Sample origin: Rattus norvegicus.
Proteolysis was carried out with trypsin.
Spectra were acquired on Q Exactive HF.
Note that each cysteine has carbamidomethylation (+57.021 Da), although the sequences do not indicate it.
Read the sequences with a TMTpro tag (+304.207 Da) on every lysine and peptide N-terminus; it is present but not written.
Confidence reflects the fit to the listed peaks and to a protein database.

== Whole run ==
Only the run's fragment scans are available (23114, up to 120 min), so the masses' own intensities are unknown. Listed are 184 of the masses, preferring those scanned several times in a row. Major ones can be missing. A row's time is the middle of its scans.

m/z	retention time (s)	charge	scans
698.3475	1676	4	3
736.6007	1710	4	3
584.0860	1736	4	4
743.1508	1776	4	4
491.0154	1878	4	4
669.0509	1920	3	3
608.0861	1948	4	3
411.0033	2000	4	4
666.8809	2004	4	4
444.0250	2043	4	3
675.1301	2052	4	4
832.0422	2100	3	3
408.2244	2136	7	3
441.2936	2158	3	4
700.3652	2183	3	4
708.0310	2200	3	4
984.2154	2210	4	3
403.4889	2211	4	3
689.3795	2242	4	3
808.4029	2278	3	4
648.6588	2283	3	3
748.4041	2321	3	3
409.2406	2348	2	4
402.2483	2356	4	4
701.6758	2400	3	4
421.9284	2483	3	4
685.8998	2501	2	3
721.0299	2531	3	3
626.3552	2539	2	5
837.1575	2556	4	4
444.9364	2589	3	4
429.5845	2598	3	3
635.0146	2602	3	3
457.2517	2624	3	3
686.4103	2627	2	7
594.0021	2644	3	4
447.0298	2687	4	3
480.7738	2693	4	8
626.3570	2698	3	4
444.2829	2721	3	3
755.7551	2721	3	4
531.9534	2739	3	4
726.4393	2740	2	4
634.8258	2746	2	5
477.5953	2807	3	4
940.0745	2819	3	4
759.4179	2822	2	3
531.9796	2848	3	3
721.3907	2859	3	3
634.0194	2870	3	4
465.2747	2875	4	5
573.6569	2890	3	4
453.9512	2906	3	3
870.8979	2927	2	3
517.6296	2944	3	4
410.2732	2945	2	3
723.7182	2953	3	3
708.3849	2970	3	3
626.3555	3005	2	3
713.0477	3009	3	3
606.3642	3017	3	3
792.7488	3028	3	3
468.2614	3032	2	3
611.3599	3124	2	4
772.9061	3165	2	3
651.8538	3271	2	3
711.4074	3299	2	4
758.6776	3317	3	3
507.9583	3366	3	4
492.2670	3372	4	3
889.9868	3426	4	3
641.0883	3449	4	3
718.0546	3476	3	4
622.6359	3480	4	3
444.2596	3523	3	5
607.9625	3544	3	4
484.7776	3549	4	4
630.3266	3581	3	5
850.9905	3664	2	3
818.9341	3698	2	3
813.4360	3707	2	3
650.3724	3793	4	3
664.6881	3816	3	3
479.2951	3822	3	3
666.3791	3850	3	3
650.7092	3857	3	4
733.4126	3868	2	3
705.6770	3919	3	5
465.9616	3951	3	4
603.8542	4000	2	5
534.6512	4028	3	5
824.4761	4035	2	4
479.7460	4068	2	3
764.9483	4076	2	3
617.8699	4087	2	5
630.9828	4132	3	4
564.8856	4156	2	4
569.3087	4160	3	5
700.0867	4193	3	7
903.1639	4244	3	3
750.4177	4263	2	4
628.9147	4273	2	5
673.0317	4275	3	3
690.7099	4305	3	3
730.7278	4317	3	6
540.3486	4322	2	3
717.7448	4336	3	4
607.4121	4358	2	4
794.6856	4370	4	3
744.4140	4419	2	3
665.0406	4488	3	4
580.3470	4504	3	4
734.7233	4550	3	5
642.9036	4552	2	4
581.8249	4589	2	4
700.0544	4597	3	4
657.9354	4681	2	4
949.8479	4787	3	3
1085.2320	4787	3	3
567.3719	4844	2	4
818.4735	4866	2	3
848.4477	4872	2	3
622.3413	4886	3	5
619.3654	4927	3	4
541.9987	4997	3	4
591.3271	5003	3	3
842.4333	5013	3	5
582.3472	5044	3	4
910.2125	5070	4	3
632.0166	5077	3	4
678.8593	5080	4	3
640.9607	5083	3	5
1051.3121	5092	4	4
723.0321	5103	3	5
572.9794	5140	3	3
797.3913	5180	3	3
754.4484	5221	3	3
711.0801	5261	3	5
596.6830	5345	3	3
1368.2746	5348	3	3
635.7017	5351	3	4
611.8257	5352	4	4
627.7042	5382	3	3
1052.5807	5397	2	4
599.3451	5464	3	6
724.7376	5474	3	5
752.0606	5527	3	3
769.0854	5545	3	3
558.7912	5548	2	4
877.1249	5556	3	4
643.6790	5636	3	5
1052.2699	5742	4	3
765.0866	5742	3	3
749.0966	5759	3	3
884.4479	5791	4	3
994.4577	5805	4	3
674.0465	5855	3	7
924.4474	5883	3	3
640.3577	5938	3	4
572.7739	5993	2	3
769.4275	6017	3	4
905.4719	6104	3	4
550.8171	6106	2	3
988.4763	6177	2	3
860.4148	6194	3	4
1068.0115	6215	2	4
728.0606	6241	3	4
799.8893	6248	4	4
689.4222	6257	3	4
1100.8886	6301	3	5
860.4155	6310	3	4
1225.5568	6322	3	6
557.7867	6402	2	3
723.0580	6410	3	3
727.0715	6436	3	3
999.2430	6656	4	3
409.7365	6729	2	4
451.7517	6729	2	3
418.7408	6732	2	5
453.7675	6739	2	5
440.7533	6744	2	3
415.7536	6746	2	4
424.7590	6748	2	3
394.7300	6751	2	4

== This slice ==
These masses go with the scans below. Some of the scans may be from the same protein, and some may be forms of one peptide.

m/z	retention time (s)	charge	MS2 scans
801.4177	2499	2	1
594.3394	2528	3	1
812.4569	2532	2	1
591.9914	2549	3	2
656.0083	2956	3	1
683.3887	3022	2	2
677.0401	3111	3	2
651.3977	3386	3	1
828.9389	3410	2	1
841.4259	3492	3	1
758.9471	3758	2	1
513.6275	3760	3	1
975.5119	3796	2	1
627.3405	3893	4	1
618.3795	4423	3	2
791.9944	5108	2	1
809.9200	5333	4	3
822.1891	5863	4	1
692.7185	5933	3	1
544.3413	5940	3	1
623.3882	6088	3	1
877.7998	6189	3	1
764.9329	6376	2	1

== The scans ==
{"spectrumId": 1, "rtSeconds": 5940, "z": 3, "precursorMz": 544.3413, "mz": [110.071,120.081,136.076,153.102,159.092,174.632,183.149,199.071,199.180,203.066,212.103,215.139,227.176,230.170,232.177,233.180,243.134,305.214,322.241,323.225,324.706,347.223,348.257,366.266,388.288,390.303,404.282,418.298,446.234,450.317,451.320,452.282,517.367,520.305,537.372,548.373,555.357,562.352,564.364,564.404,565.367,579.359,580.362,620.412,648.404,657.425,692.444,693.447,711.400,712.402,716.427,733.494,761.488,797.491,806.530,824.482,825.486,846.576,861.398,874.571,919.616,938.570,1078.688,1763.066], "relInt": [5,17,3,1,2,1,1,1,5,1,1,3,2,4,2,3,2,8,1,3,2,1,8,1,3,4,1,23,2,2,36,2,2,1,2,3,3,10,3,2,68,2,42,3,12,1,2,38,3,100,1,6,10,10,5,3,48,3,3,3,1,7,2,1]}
Explained peaks: {"712.402": "b3", "565.367": "b2", "825.486": "b4", "580.362": "y2", "693.447": "y3", "451.320": "y1", "418.298": "b1", "120.081": "imm(F)", "648.404": "b3-64", "761.488": "b4-64", "562.352": "y2-18", "797.491": "a4", "305.214": "intact tag", "938.570": "b5", "806.530": "y4", "199.180": "int(LL-28)", "390.303": "a1", "215.139": "int(LE-28)", "874.571": "b5-64", "243.134": "int(LE)", "227.176": "int(LL)", "537.372": "a2", "919.616": "y5", "347.223": "y3(2+)"}
Likeliest peptide: LFM[Oxidation]LLLEK
Estimated probability: 99%
Source protein: DNA damage-binding protein 1 (Ddb1, Q9ESW0)

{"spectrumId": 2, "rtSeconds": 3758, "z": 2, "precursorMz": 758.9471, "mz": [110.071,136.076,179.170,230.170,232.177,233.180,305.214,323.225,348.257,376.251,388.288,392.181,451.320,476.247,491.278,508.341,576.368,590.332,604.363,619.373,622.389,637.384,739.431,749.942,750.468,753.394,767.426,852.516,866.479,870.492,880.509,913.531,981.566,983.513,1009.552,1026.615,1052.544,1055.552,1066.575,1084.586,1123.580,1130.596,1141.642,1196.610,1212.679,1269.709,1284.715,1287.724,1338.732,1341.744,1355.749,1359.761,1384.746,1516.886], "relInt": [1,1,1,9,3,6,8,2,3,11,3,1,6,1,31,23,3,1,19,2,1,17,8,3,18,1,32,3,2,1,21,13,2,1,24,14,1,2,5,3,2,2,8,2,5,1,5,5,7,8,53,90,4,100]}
Explained peaks: {"1516.886": "p", "767.426": "b4", "491.278": "b2", "1009.552": "b6", "508.341": "y2", "880.509": "b5", "604.363": "b3", "750.468": "y4", "637.384": "y3", "1026.615": "y6", "913.531": "y5", "376.251": "b1", "1141.642": "y7", "305.214": "intact tag", "739.431": "a4", "451.320": "y1", "1066.575": "b7", "348.257": "a1", "749.942": "p-18(2+)", "576.368": "a3", "852.516": "a5", "619.373": "y3-18", "136.076": "imm(Y)", "392.181": "int(DLY)"}
Likeliest peptide: ADLYLEGK
Estimated probability: 99%
Source protein: Isoleucine--tRNA ligase, mitochondrial (Iars2, A0A0G2K261)

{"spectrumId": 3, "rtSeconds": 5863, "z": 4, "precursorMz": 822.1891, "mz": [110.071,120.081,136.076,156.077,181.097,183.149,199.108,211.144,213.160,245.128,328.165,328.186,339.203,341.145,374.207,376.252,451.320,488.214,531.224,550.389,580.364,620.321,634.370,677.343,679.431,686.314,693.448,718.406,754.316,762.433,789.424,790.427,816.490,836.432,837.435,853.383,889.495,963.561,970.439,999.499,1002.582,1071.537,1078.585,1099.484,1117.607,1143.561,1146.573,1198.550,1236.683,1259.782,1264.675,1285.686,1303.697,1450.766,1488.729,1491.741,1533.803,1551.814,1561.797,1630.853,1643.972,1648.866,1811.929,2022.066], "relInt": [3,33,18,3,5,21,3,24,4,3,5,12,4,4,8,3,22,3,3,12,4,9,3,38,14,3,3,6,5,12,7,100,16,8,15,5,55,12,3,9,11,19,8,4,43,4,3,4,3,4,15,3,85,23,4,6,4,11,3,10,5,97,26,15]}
Explained peaks: {"790.427": "b5", "1648.866": "y11", "1303.697": "y8", "889.495": "b6", "1117.607": "b8", "677.343": "b4", "120.081": "imm(F)", "1811.929": "y12", "211.144": "int(PL)", "1450.766": "y9", "451.320": "y1", "183.149": "int(PL-28)", "136.076": "imm(Y)", "816.490": "y4", "2022.066": "y14", "1264.675": "b9", "679.431": "y3", "762.433": "a5", "550.389": "y2", "328.186": "int(VLD)", "963.561": "y5", "1551.814": "y10", "1002.582": "b7", "1630.853": "y11-18", "620.321": "b3", "374.207": "int(PLY)", "1078.585": "y6", "181.097": "int(PT-18)", "754.316": "int(PQDFHE)", "341.145": "int(PQD)", "1533.803": "y10-18", "213.160": "int(IV)", "1236.683": "a9", "686.314": "int(PTFPQD)", "245.128": "int(FP)", "110.071": "imm(H)", "199.108": "int(PT)", "488.214": "int(FPQD)", "1285.686": "y8-18", "376.252": "b1"}
Likeliest peptide: AEDGIVLDFPLYPTFPQDFHEVK
Estimated probability: 99%
Source protein: Phenazine biosynthesis-like domain-containing protein (Pbld, Q68G31)

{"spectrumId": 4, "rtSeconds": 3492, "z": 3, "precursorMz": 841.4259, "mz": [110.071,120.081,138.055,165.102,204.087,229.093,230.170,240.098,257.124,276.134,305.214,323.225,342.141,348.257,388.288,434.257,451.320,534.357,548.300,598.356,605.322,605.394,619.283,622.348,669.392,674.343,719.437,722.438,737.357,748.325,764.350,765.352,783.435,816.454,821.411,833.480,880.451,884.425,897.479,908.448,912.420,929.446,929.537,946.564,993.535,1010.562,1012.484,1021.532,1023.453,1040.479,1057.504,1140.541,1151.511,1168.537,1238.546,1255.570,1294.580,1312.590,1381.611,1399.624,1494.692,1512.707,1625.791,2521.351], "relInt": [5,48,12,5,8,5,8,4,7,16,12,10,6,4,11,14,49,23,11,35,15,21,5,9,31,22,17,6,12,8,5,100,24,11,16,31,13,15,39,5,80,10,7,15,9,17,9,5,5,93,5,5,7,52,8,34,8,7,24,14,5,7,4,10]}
Explained peaks: {"765.352": "b4", "1040.479": "b6", "912.420": "b5", "1168.537": "b7", "451.320": "y1", "120.081": "imm(F)", "897.479": "y5", "598.356": "y2", "1255.570": "b8", "833.480": "y5-64", "669.392": "y3", "1381.611": "b10-18", "783.435": "y4", "534.357": "y2-64", "605.394": "y3-64", "1010.562": "y6", "719.437": "y4-64", "276.134": "int(FQ)", "946.564": "y6-64", "605.322": "b3", "884.425": "a5", "434.257": "b1", "1399.624": "b10", "880.451": "y5-17", "305.214": "intact tag", "737.357": "a4", "548.300": "b2", "1012.484": "a6", "993.535": "y6-17", "1294.580": "b9-18", "1238.546": "b8-17", "748.325": "b4-17", "1512.707": "b11", "1151.511": "b7-17", "257.124": "int(QQ)", "1312.590": "b9", "1494.692": "b11-18", "1140.541": "a7", "229.093": "int(NN)", "1023.453": "b6-17", "1625.791": "b12"}
Likeliest peptide: ENGCFQQSGSLLNNAM[Oxidation]K
Estimated probability: 99%
Source protein: Alpha-1-macroglobulin (A1m, Q63041)

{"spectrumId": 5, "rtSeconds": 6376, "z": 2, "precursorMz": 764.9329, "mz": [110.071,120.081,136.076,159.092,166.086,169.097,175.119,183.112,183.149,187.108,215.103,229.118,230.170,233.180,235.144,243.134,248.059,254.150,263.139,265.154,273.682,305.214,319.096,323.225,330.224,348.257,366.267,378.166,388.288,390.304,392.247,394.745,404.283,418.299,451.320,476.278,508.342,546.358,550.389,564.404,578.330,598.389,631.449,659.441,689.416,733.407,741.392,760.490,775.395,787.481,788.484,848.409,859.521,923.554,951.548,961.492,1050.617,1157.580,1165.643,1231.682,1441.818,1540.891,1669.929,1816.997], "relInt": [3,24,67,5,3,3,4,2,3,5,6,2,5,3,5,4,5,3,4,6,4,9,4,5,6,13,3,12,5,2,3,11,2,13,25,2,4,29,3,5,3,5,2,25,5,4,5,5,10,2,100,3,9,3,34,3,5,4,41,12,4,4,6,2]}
Explained peaks: {"788.484": "b4", "136.076": "imm(Y)", "1165.643": "b7", "951.548": "b5", "546.358": "b2", "659.441": "b3", "120.081": "imm(F)", "418.299": "b1", "378.166": "int(YVD)", "305.214": "intact tag", "265.154": "y2", "215.103": "int(VD)", "235.144": "int(YV-28)", "760.490": "a4", "187.108": "int(VD-28)", "1050.617": "b6", "263.139": "int(YV)", "243.134": "int(LE)", "166.086": "y1", "923.554": "a5", "390.304": "a1", "631.449": "a3"}
Likeliest peptide: LQLEYVDVVF
Estimated probability: 99%
Source protein: Voltage-gated potassium channel subunit beta-2 (Kcnab2, P62483) (or a close relative)

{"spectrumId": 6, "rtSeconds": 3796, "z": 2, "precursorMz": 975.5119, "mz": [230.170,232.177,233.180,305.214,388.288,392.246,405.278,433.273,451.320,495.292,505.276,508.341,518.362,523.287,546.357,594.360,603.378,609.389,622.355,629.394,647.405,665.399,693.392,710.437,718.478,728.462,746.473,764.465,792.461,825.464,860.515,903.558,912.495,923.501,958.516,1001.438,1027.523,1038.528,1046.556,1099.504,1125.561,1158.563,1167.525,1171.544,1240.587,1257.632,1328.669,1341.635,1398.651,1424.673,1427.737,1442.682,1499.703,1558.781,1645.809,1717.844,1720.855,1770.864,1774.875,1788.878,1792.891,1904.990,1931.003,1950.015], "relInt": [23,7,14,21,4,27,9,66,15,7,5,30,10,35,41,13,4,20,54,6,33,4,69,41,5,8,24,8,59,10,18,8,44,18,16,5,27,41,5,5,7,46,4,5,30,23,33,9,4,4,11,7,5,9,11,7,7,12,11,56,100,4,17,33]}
Explained peaks: {"693.392": "b4", "792.461": "b5", "622.355": "b3", "1158.563": "y8", "912.495": "y6", "710.437": "y4", "1038.528": "b7", "523.287": "b2", "1950.015": "p", "1328.669": "y10", "508.341": "y2", "1240.587": "b9", "392.246": "b1", "1027.523": "y7", "1257.632": "y9", "305.214": "intact tag", "609.389": "y3", "923.501": "b6", "451.320": "y1", "594.360": "a3", "1427.737": "y11", "825.464": "y5", "1341.635": "b10", "1558.781": "y12", "764.465": "a5", "495.292": "a2", "1125.561": "b8", "1442.682": "b11", "505.276": "b2-18", "1499.703": "b12", "1424.673": "b11-18", "665.399": "a4"}
Likeliest peptide: SMVAVMDSDTTGK
Estimated probability: 99%
Source protein: Calpain small subunit 1 (Capns1, Q64537)

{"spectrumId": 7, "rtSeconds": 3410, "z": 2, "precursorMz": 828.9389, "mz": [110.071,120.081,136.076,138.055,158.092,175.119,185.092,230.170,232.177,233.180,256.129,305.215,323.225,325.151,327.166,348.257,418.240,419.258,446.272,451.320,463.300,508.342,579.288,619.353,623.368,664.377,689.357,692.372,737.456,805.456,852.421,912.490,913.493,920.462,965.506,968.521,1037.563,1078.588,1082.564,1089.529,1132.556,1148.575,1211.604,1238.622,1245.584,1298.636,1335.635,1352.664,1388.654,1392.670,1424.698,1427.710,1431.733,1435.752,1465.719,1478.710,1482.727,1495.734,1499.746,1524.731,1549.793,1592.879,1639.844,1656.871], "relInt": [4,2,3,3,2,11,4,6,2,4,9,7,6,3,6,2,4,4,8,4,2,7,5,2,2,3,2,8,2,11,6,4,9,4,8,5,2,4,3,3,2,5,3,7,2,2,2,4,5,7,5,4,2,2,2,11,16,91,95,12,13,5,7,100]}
Explained peaks: {"1656.871": "p", "805.456": "b4", "175.119": "y1", "692.372": "b3", "446.272": "y4", "965.506": "y8", "305.215": "intact tag", "1238.622": "y10", "852.421": "y7", "968.521": "b5", "579.288": "b2", "1078.588": "y9", "419.258": "b1", "136.076": "imm(Y)", "1211.604": "b7", "664.377": "a3", "1082.564": "b6", "689.357": "y6", "1465.719": "b10-17", "1298.636": "b8", "158.092": "y1-17"}
Likeliest peptide: NCILYNESLAR
Estimated probability: 99%
Source protein: Mitogen-activated protein kinase kinase kinase kinase (Map4k3, A0A0G2JVZ8)

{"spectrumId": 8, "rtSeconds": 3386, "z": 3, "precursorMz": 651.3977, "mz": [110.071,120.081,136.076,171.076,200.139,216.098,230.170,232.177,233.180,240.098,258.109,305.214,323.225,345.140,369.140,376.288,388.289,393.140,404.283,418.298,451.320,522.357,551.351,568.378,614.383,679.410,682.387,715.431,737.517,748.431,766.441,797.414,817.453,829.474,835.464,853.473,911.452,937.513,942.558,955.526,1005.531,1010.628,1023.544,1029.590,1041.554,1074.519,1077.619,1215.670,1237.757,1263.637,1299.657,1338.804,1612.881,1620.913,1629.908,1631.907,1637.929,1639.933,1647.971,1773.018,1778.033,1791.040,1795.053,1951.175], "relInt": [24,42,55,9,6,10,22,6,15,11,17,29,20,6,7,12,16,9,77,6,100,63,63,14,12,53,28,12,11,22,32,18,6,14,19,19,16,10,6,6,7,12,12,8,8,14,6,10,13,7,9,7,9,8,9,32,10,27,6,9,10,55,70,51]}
Explained peaks: {"451.320": "y1", "136.076": "imm(Y)", "305.214": "intact tag", "829.474": "y4", "1237.757": "b5", "1010.628": "b3", "614.383": "y2", "715.431": "y3", "737.517": "b1", "1215.670": "y7", "1029.590": "y6", "1338.804": "b6", "942.558": "y5"}
Likeliest peptide: KWSLNTYK
Estimated probability: 99%
Source protein: Arfaptin-1 (Arfip1, Q9JHU5)

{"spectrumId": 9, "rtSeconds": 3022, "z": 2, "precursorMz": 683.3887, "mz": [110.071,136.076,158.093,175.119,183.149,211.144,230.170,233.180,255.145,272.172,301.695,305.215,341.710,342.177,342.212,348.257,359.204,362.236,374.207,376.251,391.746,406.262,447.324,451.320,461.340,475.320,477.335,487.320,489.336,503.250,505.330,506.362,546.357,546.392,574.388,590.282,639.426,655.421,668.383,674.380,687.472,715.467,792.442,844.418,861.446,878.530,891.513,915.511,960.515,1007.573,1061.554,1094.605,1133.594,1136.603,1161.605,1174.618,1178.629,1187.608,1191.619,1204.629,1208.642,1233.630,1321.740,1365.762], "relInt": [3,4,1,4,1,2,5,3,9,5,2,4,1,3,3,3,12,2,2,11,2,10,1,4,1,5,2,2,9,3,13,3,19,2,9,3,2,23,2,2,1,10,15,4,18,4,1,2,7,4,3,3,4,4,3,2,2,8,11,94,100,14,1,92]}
Explained peaks: {"1365.762": "p", "861.446": "y7", "505.330": "b2", "359.204": "y3", "715.467": "b4", "406.262": "b1", "255.145": "y2-17", "574.388": "a3", "960.515": "y8", "272.172": "y2", "136.076": "imm(Y)", "1007.573": "b6", "878.530": "b5", "175.119": "y1", "305.215": "intact tag", "844.418": "y7-17", "1094.605": "b7", "342.177": "y3-17", "503.250": "int(PIYE)", "590.282": "int(PIYES)", "487.320": "b2-18", "477.335": "a2", "674.380": "p-18(2+)", "374.207": "int(PIY)", "687.472": "a4", "158.093": "y1-17"}
Likeliest peptide: TVPIYESPR
Estimated probability: 50%
Lower-ranked matches: TVPLYESPR (50%)
Source protein: DNA damage-binding protein 1 (Ddb1, Q9ESW0)

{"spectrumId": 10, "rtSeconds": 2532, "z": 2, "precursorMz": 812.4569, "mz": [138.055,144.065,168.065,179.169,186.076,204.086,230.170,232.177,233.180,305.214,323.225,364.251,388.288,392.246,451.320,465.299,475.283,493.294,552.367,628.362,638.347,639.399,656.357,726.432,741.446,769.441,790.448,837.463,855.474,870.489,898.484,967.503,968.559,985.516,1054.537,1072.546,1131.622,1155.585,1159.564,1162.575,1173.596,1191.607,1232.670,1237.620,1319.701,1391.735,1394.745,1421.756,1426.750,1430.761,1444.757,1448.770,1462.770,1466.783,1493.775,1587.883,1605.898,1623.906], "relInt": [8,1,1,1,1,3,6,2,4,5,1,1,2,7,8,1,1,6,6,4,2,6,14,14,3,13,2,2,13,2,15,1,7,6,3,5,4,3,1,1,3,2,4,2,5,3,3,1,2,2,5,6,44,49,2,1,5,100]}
Explained peaks: {"1623.906": "p", "898.484": "b5", "656.357": "b3", "726.432": "y4", "769.441": "b4", "855.474": "y5", "451.320": "y1", "392.246": "b1", "968.559": "y6", "985.516": "b6", "639.399": "y3", "552.367": "y2", "493.294": "b2", "305.214": "intact tag", "1072.546": "b7", "1131.622": "y7", "628.362": "a3", "1232.670": "y8", "1054.537": "b7-18", "741.446": "a4", "1173.596": "b8", "1155.585": "b8-18", "837.463": "y5-18", "638.347": "b3-18", "870.489": "a5", "475.283": "b2-18", "364.251": "a1", "967.503": "b6-18", "465.299": "a2"}
Likeliest peptide: STYIESSTK
Estimated probability: 99%
Source protein: CLPTM1 regulator of GABA type A receptor forward trafficking (Clptm1, A0ABK0M049)

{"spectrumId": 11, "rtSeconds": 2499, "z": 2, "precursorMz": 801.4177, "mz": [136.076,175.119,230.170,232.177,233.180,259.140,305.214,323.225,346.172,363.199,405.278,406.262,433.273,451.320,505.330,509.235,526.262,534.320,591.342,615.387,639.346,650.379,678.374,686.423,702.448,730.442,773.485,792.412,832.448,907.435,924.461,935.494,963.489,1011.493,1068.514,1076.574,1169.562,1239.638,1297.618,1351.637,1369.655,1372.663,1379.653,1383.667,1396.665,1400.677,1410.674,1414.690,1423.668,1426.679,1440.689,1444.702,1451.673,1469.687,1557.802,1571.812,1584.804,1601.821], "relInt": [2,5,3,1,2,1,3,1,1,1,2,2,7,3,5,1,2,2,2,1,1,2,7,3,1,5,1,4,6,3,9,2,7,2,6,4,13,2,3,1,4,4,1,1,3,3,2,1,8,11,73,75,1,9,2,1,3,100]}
Explained peaks: {"1601.821": "p", "1169.562": "y11", "924.461": "y8", "963.489": "b7", "433.273": "b1", "678.374": "b4", "1068.514": "y10", "832.448": "b6", "175.119": "y1", "1076.574": "b8", "792.412": "p-18(2+)", "305.214": "intact tag", "907.435": "y8-17", "534.320": "b2", "1011.493": "y9", "136.076": "imm(Y)", "405.278": "a1", "526.262": "y4", "650.379": "a4", "935.494": "a7", "1239.638": "b9", "591.342": "b3", "509.235": "y4-17", "259.140": "y2-17", "346.172": "y3-17", "363.199": "y3", "639.346": "y5"}
Likeliest peptide: QTGSPGMIYSTR
Estimated probability: 99%
Source protein: Voltage-gated potassium channel subunit beta-2 (Kcnab2, P62483)

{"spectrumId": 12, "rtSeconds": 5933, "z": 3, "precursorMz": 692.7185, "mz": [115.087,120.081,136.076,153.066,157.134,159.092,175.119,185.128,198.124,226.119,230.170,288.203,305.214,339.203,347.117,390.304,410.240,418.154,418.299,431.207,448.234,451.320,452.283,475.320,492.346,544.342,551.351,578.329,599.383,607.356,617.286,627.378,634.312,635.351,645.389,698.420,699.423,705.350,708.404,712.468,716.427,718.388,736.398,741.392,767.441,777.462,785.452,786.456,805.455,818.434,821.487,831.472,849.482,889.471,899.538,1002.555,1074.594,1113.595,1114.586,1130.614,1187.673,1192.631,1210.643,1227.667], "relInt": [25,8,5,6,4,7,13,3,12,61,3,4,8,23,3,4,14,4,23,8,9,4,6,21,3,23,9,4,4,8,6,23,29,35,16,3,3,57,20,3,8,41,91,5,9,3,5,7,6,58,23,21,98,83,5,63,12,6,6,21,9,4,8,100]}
Explained peaks: {"1227.667": "y10", "849.482": "b5", "736.398": "b4", "889.471": "y7", "1002.555": "y8", "226.119": "int(PQ)", "818.434": "y6", "705.350": "y5", "718.388": "b4-18", "635.351": "b3", "634.312": "y4", "821.487": "a5", "339.203": "int(LPQ)", "418.299": "b1", "831.472": "b5-18", "475.320": "b2", "1130.614": "y9", "708.404": "a4", "410.240": "int(PQLA)", "175.119": "y1", "1074.594": "b7", "198.124": "int(PQ-28)", "1187.673": "b8", "448.234": "y3", "305.214": "intact tag", "1210.643": "y10-17", "607.356": "a3", "431.207": "y3-17", "159.092": "imm(W)", "1113.595": "y9-17", "617.286": "y4-17", "288.203": "y2", "390.304": "a1", "418.154": "int(AWC)", "157.134": "int(LA-28)", "185.128": "int(LA)", "347.117": "int(WC)"}
Likeliest peptide: LGCTLPQLAIAWCLR
Estimated probability: 99%
Source protein: Voltage-gated potassium channel subunit beta-2 (Kcnab2, P62483)

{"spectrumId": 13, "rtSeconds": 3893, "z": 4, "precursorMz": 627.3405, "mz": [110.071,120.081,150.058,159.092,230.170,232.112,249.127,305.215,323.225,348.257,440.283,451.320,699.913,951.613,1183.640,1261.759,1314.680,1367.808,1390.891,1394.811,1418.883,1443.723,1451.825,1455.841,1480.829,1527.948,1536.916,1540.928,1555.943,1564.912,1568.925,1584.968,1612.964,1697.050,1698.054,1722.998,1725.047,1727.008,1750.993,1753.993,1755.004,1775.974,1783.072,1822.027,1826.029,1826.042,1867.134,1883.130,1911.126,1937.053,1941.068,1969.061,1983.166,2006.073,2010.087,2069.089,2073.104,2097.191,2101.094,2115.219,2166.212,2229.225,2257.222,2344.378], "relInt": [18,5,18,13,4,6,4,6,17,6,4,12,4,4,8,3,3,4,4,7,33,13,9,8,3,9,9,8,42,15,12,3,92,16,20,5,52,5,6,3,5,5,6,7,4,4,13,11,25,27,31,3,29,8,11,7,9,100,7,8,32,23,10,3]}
Explained peaks: none
Likeliest peptide: no reliable match

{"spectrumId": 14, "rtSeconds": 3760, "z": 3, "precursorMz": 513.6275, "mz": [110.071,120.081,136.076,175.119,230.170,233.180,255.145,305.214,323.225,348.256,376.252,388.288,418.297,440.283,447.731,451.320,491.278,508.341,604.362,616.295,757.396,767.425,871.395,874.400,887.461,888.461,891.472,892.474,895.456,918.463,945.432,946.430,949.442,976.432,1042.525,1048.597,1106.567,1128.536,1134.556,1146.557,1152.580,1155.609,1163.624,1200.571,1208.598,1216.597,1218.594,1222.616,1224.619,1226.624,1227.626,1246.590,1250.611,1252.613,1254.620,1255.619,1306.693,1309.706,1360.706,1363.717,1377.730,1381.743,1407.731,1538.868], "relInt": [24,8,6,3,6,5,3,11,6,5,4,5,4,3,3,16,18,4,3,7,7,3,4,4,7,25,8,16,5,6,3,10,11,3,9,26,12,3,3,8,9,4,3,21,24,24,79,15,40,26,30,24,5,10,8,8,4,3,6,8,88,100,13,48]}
Explained peaks: {"1538.868": "p", "1048.597": "y6", "491.278": "b2", "451.320": "y1", "305.214": "intact tag", "136.076": "imm(Y)", "348.256": "a1", "376.252": "b1", "508.341": "y2", "604.362": "b3", "767.425": "b4", "1163.624": "y7"}
Likeliest peptide: ADLYLEGK with a sodium ion in place of a proton (+21.982 Da) (unlocalised)
Estimated probability: 40%
Source protein: Isoleucine--tRNA ligase, mitochondrial (Iars2, A0A0G2K261), if the peptide is right

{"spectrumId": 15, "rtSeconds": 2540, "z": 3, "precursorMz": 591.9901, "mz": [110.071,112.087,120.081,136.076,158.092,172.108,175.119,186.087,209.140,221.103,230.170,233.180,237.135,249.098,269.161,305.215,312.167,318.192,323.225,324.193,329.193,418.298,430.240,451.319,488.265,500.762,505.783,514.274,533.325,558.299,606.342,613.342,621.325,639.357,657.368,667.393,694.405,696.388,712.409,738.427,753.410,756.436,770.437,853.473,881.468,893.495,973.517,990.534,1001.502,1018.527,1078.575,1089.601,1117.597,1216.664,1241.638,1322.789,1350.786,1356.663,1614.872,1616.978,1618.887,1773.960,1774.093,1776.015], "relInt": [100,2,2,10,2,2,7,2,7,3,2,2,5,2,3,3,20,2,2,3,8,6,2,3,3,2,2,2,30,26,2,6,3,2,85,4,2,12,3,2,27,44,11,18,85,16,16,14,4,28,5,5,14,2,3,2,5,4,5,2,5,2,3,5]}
Explained peaks: {"110.071": "imm(H)", "657.368": "y7", "881.468": "b5", "756.436": "y8", "533.325": "b2", "1018.527": "b6", "753.410": "b4", "558.299": "y6", "312.167": "y3-17", "853.473": "a5", "893.495": "y9", "990.534": "a6", "1117.597": "b7", "696.388": "b3", "136.076": "imm(Y)", "329.193": "y3", "209.140": "int(HV-28)", "175.119": "y1", "418.298": "b1", "1078.575": "y11", "237.135": "int(HV)", "1089.601": "a7", "1356.663": "y13", "1001.502": "b6-17", "305.215": "intact tag", "621.325": "y12(2+)", "1241.638": "y12", "639.357": "y7-18", "158.092": "y1-17", "1773.960": "p", "1216.664": "b8", "430.240": "y4", "186.087": "int(GQ)", "500.762": "b6-18(2+)", "112.087": "imm(R-17)", "738.427": "y8-18"}
Likeliest peptide: LDYGQHVVAGTPGR
Estimated probability: 99%
Source protein: Eukaryotic initiation factor 4A-III (Eif4a3, Q3B8Q2)

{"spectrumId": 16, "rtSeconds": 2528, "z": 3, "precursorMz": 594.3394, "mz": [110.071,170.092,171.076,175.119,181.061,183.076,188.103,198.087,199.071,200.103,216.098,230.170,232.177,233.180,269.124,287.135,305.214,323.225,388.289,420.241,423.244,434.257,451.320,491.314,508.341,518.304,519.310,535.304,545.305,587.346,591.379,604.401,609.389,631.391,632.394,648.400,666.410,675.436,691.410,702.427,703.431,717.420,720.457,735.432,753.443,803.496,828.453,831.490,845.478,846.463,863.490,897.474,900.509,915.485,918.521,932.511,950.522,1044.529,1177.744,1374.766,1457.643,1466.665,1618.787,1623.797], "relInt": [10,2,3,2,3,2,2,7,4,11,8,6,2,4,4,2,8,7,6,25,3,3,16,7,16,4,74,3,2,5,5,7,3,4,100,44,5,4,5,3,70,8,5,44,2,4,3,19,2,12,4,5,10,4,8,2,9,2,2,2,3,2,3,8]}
Explained peaks: {"632.394": "b3", "519.310": "b2", "703.431": "b4", "648.400": "y4-18", "735.432": "y5", "420.241": "b1", "831.490": "b5", "508.341": "y2", "451.320": "y1", "846.463": "y6-17", "200.103": "int(AQ)", "900.509": "b6-18", "950.522": "y7", "717.420": "y5-18", "216.098": "int(QS)", "918.521": "b6", "305.214": "intact tag", "604.401": "a3", "198.087": "int(QS[Dehydrated])", "491.314": "a2", "591.379": "y3-18", "666.410": "y4", "269.124": "int(AQS-18)", "675.436": "a4", "803.496": "a5", "863.490": "y6", "609.389": "y3", "423.244": "y6-18(2+)", "287.135": "int(AQS)", "932.511": "y7-18", "845.478": "y6-18", "170.092": "int(QS[Dehydrated]-28)", "188.103": "int(QS-28)"}
Likeliest peptide: DVIAQSQS[Dehydrated]GTGK
Estimated probability: 65%
Lower-ranked matches: DVIAQSQSGT[Dehydrated]GK (25%)
Source protein: Eukaryotic initiation factor 4A-III (Eif4a3, Q3B8Q2)

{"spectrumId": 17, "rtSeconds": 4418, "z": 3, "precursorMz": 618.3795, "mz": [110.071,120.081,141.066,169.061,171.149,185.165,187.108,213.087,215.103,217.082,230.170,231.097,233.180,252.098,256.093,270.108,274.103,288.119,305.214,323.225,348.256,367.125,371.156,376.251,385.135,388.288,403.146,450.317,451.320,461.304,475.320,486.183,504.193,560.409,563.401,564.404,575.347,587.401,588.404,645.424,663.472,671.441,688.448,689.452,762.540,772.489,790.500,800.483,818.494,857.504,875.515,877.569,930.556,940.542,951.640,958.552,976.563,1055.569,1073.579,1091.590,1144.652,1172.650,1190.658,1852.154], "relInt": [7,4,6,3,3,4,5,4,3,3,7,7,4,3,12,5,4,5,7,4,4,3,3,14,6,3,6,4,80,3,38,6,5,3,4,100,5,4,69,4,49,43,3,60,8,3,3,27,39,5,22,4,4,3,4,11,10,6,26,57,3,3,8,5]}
Explained peaks: {"564.404": "y2", "451.320": "y1", "588.404": "b3", "689.452": "b4", "1091.590": "b8", "663.472": "y3", "671.441": "b4-18", "818.494": "b5", "475.320": "b2", "800.483": "b5-18", "1073.579": "b8-18", "875.515": "b6", "376.251": "b1", "256.093": "int(GTD-18)", "958.552": "b7-18", "976.563": "b7", "762.540": "y4", "1190.658": "b9", "231.097": "int(TE)", "305.214": "intact tag", "403.146": "int(EGTD)", "288.119": "int(TEG)", "187.108": "int(DV-28)", "857.504": "b6-18", "270.108": "int(TEG-18)", "877.569": "y5", "274.103": "int(GTD)", "348.256": "a1", "213.087": "int(TE-18)", "217.082": "int(TD)", "560.409": "a3", "790.500": "a5", "215.103": "int(DV)", "1172.650": "b9-18"}
Likeliest peptide: AVLTEGTDVVIK
Estimated probability: 99%
Source protein: Isoleucine--tRNA ligase, mitochondrial (Iars2, A0A0G2K261)

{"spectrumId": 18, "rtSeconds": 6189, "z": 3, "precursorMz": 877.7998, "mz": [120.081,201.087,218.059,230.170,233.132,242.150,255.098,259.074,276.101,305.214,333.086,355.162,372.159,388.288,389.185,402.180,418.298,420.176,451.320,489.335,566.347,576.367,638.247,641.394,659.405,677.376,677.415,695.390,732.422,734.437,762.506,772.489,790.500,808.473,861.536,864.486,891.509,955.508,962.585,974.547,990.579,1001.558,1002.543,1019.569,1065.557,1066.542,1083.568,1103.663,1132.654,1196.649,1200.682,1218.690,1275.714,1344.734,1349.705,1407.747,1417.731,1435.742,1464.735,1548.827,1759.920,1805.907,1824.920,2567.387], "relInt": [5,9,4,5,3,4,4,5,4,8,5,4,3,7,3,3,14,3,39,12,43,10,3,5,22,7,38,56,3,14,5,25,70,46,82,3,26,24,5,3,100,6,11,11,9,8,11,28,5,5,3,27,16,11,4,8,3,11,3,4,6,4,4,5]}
Explained peaks: {"990.579": "b7", "861.536": "b6", "790.500": "b5", "695.390": "y3", "808.473": "y4", "566.347": "y2", "451.320": "y1", "677.415": "b4", "1103.663": "b8", "1218.690": "b9", "891.509": "y5-64", "772.489": "b5-18", "955.508": "y5", "659.405": "b4-18", "1275.714": "b10", "418.298": "b1", "489.335": "b2", "1019.569": "y6-64", "1083.568": "y6", "1435.742": "b11", "576.367": "b3", "201.087": "int(AE)", "1065.557": "y6-18", "305.214": "intact tag", "1066.542": "y6-17", "1407.747": "a11", "677.376": "y3-18", "1759.920": "b14-64", "1196.649": "y7", "1132.654": "y7-64", "962.585": "a7", "762.506": "a5", "333.086": "int(DGC)", "1349.705": "y9-64", "276.101": "int(QM[Oxidation])", "242.150": "int(LQ)", "218.059": "int(GC)", "1805.907": "b14-18", "1548.827": "b12", "1464.735": "y10-64", "1417.731": "b11-18", "389.185": "int(LQM[Oxidation])", "1200.682": "b9-18", "402.180": "int(CLQ)"}
Likeliest peptide: LASTLAELDGCLQM[Oxidation]LEDK
Estimated probability: 99%
Source protein: glutathione transferase (Gstt3, A0A8I6GKZ0)

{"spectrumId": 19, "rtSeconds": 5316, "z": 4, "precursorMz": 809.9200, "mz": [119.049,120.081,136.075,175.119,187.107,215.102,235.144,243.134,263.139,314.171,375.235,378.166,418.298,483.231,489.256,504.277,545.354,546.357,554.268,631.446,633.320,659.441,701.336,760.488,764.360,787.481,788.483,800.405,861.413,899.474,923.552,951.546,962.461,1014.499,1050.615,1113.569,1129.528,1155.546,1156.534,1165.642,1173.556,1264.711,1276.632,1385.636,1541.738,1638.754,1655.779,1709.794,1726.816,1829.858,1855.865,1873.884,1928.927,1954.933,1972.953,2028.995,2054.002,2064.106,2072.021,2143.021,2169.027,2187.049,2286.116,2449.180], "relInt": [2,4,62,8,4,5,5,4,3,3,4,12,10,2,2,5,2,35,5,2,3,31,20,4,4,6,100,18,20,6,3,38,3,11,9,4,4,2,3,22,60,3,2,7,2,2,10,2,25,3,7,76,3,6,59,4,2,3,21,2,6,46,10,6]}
Relative to scan 5, this peptide measures about 1707.80 Da heavier. Recurring here: scan 5's b1, b2, b3, b4, b5, b6 and b7. Shifted by that mass: that scan's y1 to 1873.884 (y16 here), y2 to 1972.953 (y17 here).
Explained peaks: {"788.483": "b4", "1873.884": "y16", "136.075": "imm(Y)", "1173.556": "y10", "1972.953": "y17", "2187.049": "y19", "951.546": "b5", "546.357": "b2", "659.441": "b3", "1726.816": "y15", "1165.642": "b7", "2072.021": "y18", "861.413": "y7", "378.166": "int(YVD)", "2286.116": "y20", "1655.779": "y14", "418.298": "b1", "1050.615": "b6", "175.119": "y1", "1855.865": "y16-18", "1385.636": "y12", "2169.027": "y19-18", "2449.180": "y21", "1954.933": "y17-18", "235.144": "int(YV-28)", "504.277": "y4", "215.102": "int(VD)", "120.081": "imm(F)", "764.360": "y6", "760.488": "a4", "187.107": "int(VD-28)", "243.134": "int(LE)", "375.235": "y3", "923.552": "a5", "1264.711": "b8", "962.461": "y8", "314.171": "int(VDV)", "633.320": "y5", "263.139": "int(YV)", "2064.106": "b15", "1156.534": "y10-17", "483.231": "int(NRPD)", "1638.754": "y14-17", "1155.546": "y10-18", "489.256": "int(FANR)", "631.446": "a3", "2054.002": "y18-18", "1709.794": "y15-17", "1541.738": "y13"}
Likeliest peptide: LQLEYVDVVFANRPDPNTPMEETVR
Estimated probability: 99%
Source protein: Voltage-gated potassium channel subunit beta-2 (Kcnab2, P62483)

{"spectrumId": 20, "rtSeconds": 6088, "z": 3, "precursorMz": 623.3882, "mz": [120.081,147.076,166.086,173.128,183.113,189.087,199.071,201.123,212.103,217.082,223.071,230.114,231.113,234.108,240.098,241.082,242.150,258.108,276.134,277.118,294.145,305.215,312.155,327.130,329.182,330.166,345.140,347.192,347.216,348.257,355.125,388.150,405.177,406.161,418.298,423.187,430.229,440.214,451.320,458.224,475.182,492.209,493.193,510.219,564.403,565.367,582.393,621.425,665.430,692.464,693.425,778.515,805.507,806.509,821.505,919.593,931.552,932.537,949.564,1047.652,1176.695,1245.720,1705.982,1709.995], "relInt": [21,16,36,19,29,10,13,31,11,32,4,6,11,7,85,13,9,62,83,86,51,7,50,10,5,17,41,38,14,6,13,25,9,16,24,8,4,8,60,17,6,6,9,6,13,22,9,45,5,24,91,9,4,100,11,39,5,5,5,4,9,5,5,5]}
Explained peaks: {"806.509": "b4", "693.425": "b3", "240.098": "int(EAG-18)", "258.108": "int(EAG)", "451.320": "y1", "621.425": "y3", "919.593": "b5", "692.464": "y4", "418.298": "b1", "565.367": "b2", "120.081": "imm(F)", "564.403": "y2", "821.505": "y5", "778.515": "a4", "1176.695": "b7", "242.150": "int(AGI)", "305.215": "intact tag", "665.430": "a3", "949.564": "y6", "932.537": "y6-17", "931.552": "y6-18", "1047.652": "b6"}
Likeliest peptide: IFQLLQEAGIK
Estimated probability: 99%
Source protein: Bifunctional phosphoribosylaminoimidazole carboxylase/phosphoribosylaminoimidazole succinocarboxamide synthetase (Paics, P51583)

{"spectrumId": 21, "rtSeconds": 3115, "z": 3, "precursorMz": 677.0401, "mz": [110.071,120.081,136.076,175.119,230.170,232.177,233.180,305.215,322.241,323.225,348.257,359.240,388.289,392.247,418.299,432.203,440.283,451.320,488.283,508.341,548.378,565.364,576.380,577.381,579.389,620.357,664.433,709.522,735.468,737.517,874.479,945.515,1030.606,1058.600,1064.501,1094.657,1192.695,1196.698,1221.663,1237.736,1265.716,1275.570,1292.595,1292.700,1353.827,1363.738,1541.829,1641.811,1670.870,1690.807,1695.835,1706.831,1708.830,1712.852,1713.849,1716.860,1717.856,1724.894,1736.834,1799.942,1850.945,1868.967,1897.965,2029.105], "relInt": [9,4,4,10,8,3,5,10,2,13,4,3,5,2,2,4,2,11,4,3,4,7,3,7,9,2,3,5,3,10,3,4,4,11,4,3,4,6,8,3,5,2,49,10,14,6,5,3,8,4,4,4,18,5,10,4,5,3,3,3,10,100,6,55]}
Explained peaks: {"2029.105": "p", "1292.595": "y11", "737.517": "b1", "305.215": "intact tag", "175.119": "y1", "1670.870": "b9", "1265.716": "b6", "1541.829": "b8", "709.522": "a1", "1064.501": "y9", "120.081": "imm(F)", "488.283": "y4", "359.240": "y3", "1094.657": "b4", "1275.570": "y11-17"}
Likeliest peptide: KPMEGNFEEIAR
Estimated probability: 99%
Source protein: DNA damage-binding protein 1 (Ddb1, Q9ESW0)

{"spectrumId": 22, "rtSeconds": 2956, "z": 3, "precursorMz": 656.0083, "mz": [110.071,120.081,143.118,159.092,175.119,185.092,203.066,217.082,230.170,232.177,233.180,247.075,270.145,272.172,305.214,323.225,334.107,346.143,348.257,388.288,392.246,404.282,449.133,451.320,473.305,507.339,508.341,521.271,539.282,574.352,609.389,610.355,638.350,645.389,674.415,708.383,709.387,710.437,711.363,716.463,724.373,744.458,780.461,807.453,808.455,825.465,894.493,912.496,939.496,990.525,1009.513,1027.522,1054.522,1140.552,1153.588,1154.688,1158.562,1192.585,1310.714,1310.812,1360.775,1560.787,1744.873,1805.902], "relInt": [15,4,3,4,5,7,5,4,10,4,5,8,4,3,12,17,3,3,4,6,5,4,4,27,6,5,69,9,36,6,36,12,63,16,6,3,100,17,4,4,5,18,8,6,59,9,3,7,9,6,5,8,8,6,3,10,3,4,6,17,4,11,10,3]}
Against scan 6, this peptide measures about 15.99 Da heavier. Recurring here: scan 6's y1, y2, y3, y4, y5, y6, y7 and y8. Moved by the same mass: that scan's b2 to 539.282, b3 to 638.350, b4 to 709.387, b5 to 808.455, b6 to 939.496.
Explained peaks: {"709.387": "b4", "508.341": "y2", "638.350": "b3", "808.455": "b5", "539.282": "b2", "609.389": "y3", "451.320": "y1", "744.458": "b5-64", "710.437": "y4", "645.389": "b4-64", "610.355": "a3", "305.214": "intact tag", "939.496": "b6", "825.465": "y5", "521.271": "b2-18", "247.075": "int(MD)", "780.461": "a5", "1027.522": "y7", "1054.522": "b7", "912.496": "y6", "574.352": "b3-64", "807.453": "y5-18", "1140.552": "y8-18", "990.525": "b7-64", "392.246": "b1", "203.066": "int(DS)", "1009.513": "y7-18", "449.133": "int(MDSD)", "217.082": "int(DT)", "1192.585": "b9-64", "346.143": "int(VMD)", "894.493": "y6-18", "1158.562": "y8", "334.107": "int(MDS)"}
Likeliest peptide: SM[Oxidation]VAVMDSDTTGK
Estimated probability: 99%
Source protein: Calpain small subunit 1 (Capns1, Q64537)

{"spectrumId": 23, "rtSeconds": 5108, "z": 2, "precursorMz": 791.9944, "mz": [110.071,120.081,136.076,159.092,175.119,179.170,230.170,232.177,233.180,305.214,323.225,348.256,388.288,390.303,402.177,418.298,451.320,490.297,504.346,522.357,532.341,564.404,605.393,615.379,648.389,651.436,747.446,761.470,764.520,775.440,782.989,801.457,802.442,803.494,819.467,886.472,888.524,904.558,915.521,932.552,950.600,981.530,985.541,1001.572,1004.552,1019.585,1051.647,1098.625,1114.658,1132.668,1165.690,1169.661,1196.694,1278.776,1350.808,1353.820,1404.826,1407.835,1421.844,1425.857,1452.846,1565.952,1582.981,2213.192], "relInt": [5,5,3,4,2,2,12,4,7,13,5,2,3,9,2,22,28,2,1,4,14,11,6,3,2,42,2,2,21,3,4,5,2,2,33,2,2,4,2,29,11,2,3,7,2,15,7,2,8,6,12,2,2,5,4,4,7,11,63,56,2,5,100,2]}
Explained peaks: {"1582.981": "p", "651.436": "y3", "819.467": "b4", "932.552": "b5", "451.320": "y1", "418.298": "b1", "764.520": "y4", "1019.585": "b6", "532.341": "b2", "305.214": "intact tag", "1165.690": "y7", "950.600": "y5", "564.404": "y2", "390.303": "a1", "1114.658": "b7-18", "1051.647": "y6", "1001.572": "b6-18", "1132.668": "b7", "605.393": "a3", "801.457": "b4-18", "904.558": "a5", "159.092": "imm(W)", "782.989": "p-18(2+)", "615.379": "b3-18", "402.177": "int(NTW)", "802.442": "b4-17", "915.521": "b5-17", "504.346": "a2"}
Likeliest peptide: LNTWISLK
Estimated probability: 99%
Source protein: Bifunctional phosphoribosylaminoimidazole carboxylase/phosphoribosylaminoimidazole succinocarboxamide synthetase (Paics, P51583)

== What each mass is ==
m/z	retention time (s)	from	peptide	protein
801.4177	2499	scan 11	QTGSPGMIYSTR	Kcnab2
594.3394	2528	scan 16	DVIAQSQS[Dehydrated]GTGK (site uncertain)	Eif4a3
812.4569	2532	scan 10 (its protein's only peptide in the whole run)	STYIESSTK	Clptm1 (rests on one peptide)
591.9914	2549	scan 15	LDYGQHVVAGTPGR	Eif4a3
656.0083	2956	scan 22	SM[Oxidation]VAVMDSDTTGK	Capns1
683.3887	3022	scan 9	TVPIYESPR (I or L uncertain)	Ddb1
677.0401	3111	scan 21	KPMEGNFEEIAR	Ddb1
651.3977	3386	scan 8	KWSLNTYK	Arfip1
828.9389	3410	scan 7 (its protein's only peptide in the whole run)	NCILYNESLAR	Map4k3 (rests on one peptide)
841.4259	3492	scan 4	ENGCFQQSGSLLNNAM[Oxidation]K	A1m
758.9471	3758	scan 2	ADLYLEGK	Iars2
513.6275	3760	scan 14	ADLYLEGK and a sodium ion in place of a proton (+21.982 Da), position not fixed by the fragments (only a guess)	Iars2, if the peptide is right
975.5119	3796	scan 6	SMVAVMDSDTTGK	Capns1
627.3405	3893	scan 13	unassigned	-
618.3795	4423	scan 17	AVLTEGTDVVIK	Iars2
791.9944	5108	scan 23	LNTWISLK	Paics
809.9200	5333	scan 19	LQLEYVDVVFANRPDPNTPMEETVR	Kcnab2
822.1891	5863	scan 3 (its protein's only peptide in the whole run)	AEDGIVLDFPLYPTFPQDFHEVK	Pbld (rests on one peptide)
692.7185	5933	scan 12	LGCTLPQLAIAWCLR	Kcnab2
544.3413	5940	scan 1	LFM[Oxidation]LLLEK	Ddb1
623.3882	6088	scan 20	IFQLLQEAGIK	Paics
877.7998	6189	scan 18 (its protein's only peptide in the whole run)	LASTLAELDGCLQM[Oxidation]LEDK	Gstt3 (rests on one peptide)
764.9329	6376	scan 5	LQLEYVDVVF	Kcnab2 (or a close relative)

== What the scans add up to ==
- Scans 1, 9 and 21: 3 peptides of DNA damage-binding protein 1 (Ddb1, Q9ESW0). These scans cover residues 280-287, 714-722 and 936-947 of its 1140 residues.
- Scans 2 and 17: 2 peptides of Isoleucine--tRNA ligase, mitochondrial (Iars2, A0A0G2K261). These scans cover residues 434-445 and 618-625 of its 986 residues. Scan 14 may belong here too.
- Scans 5, 11, 12 and 19: 4 peptides of Voltage-gated potassium channel subunit beta-2 (Kcnab2, P62483). These scans cover residues 17-28, 147-171 and 299-313 of its 367 residues. 1 of the peptides could also come from a close relative.
- Scans 15 and 16: 2 peptides of Eukaryotic initiation factor 4A-III (Eif4a3, Q3B8Q2). These scans cover residues 77-88 and 153-166 of its 411 residues.
- Scans 20 and 23: 2 peptides of Bifunctional phosphoribosylaminoimidazole carboxylase/phosphoribosylaminoimidazole succinocarboxamide synthetase (Paics, P51583). These scans cover residues 64-74 and 407-414 of its 425 residues.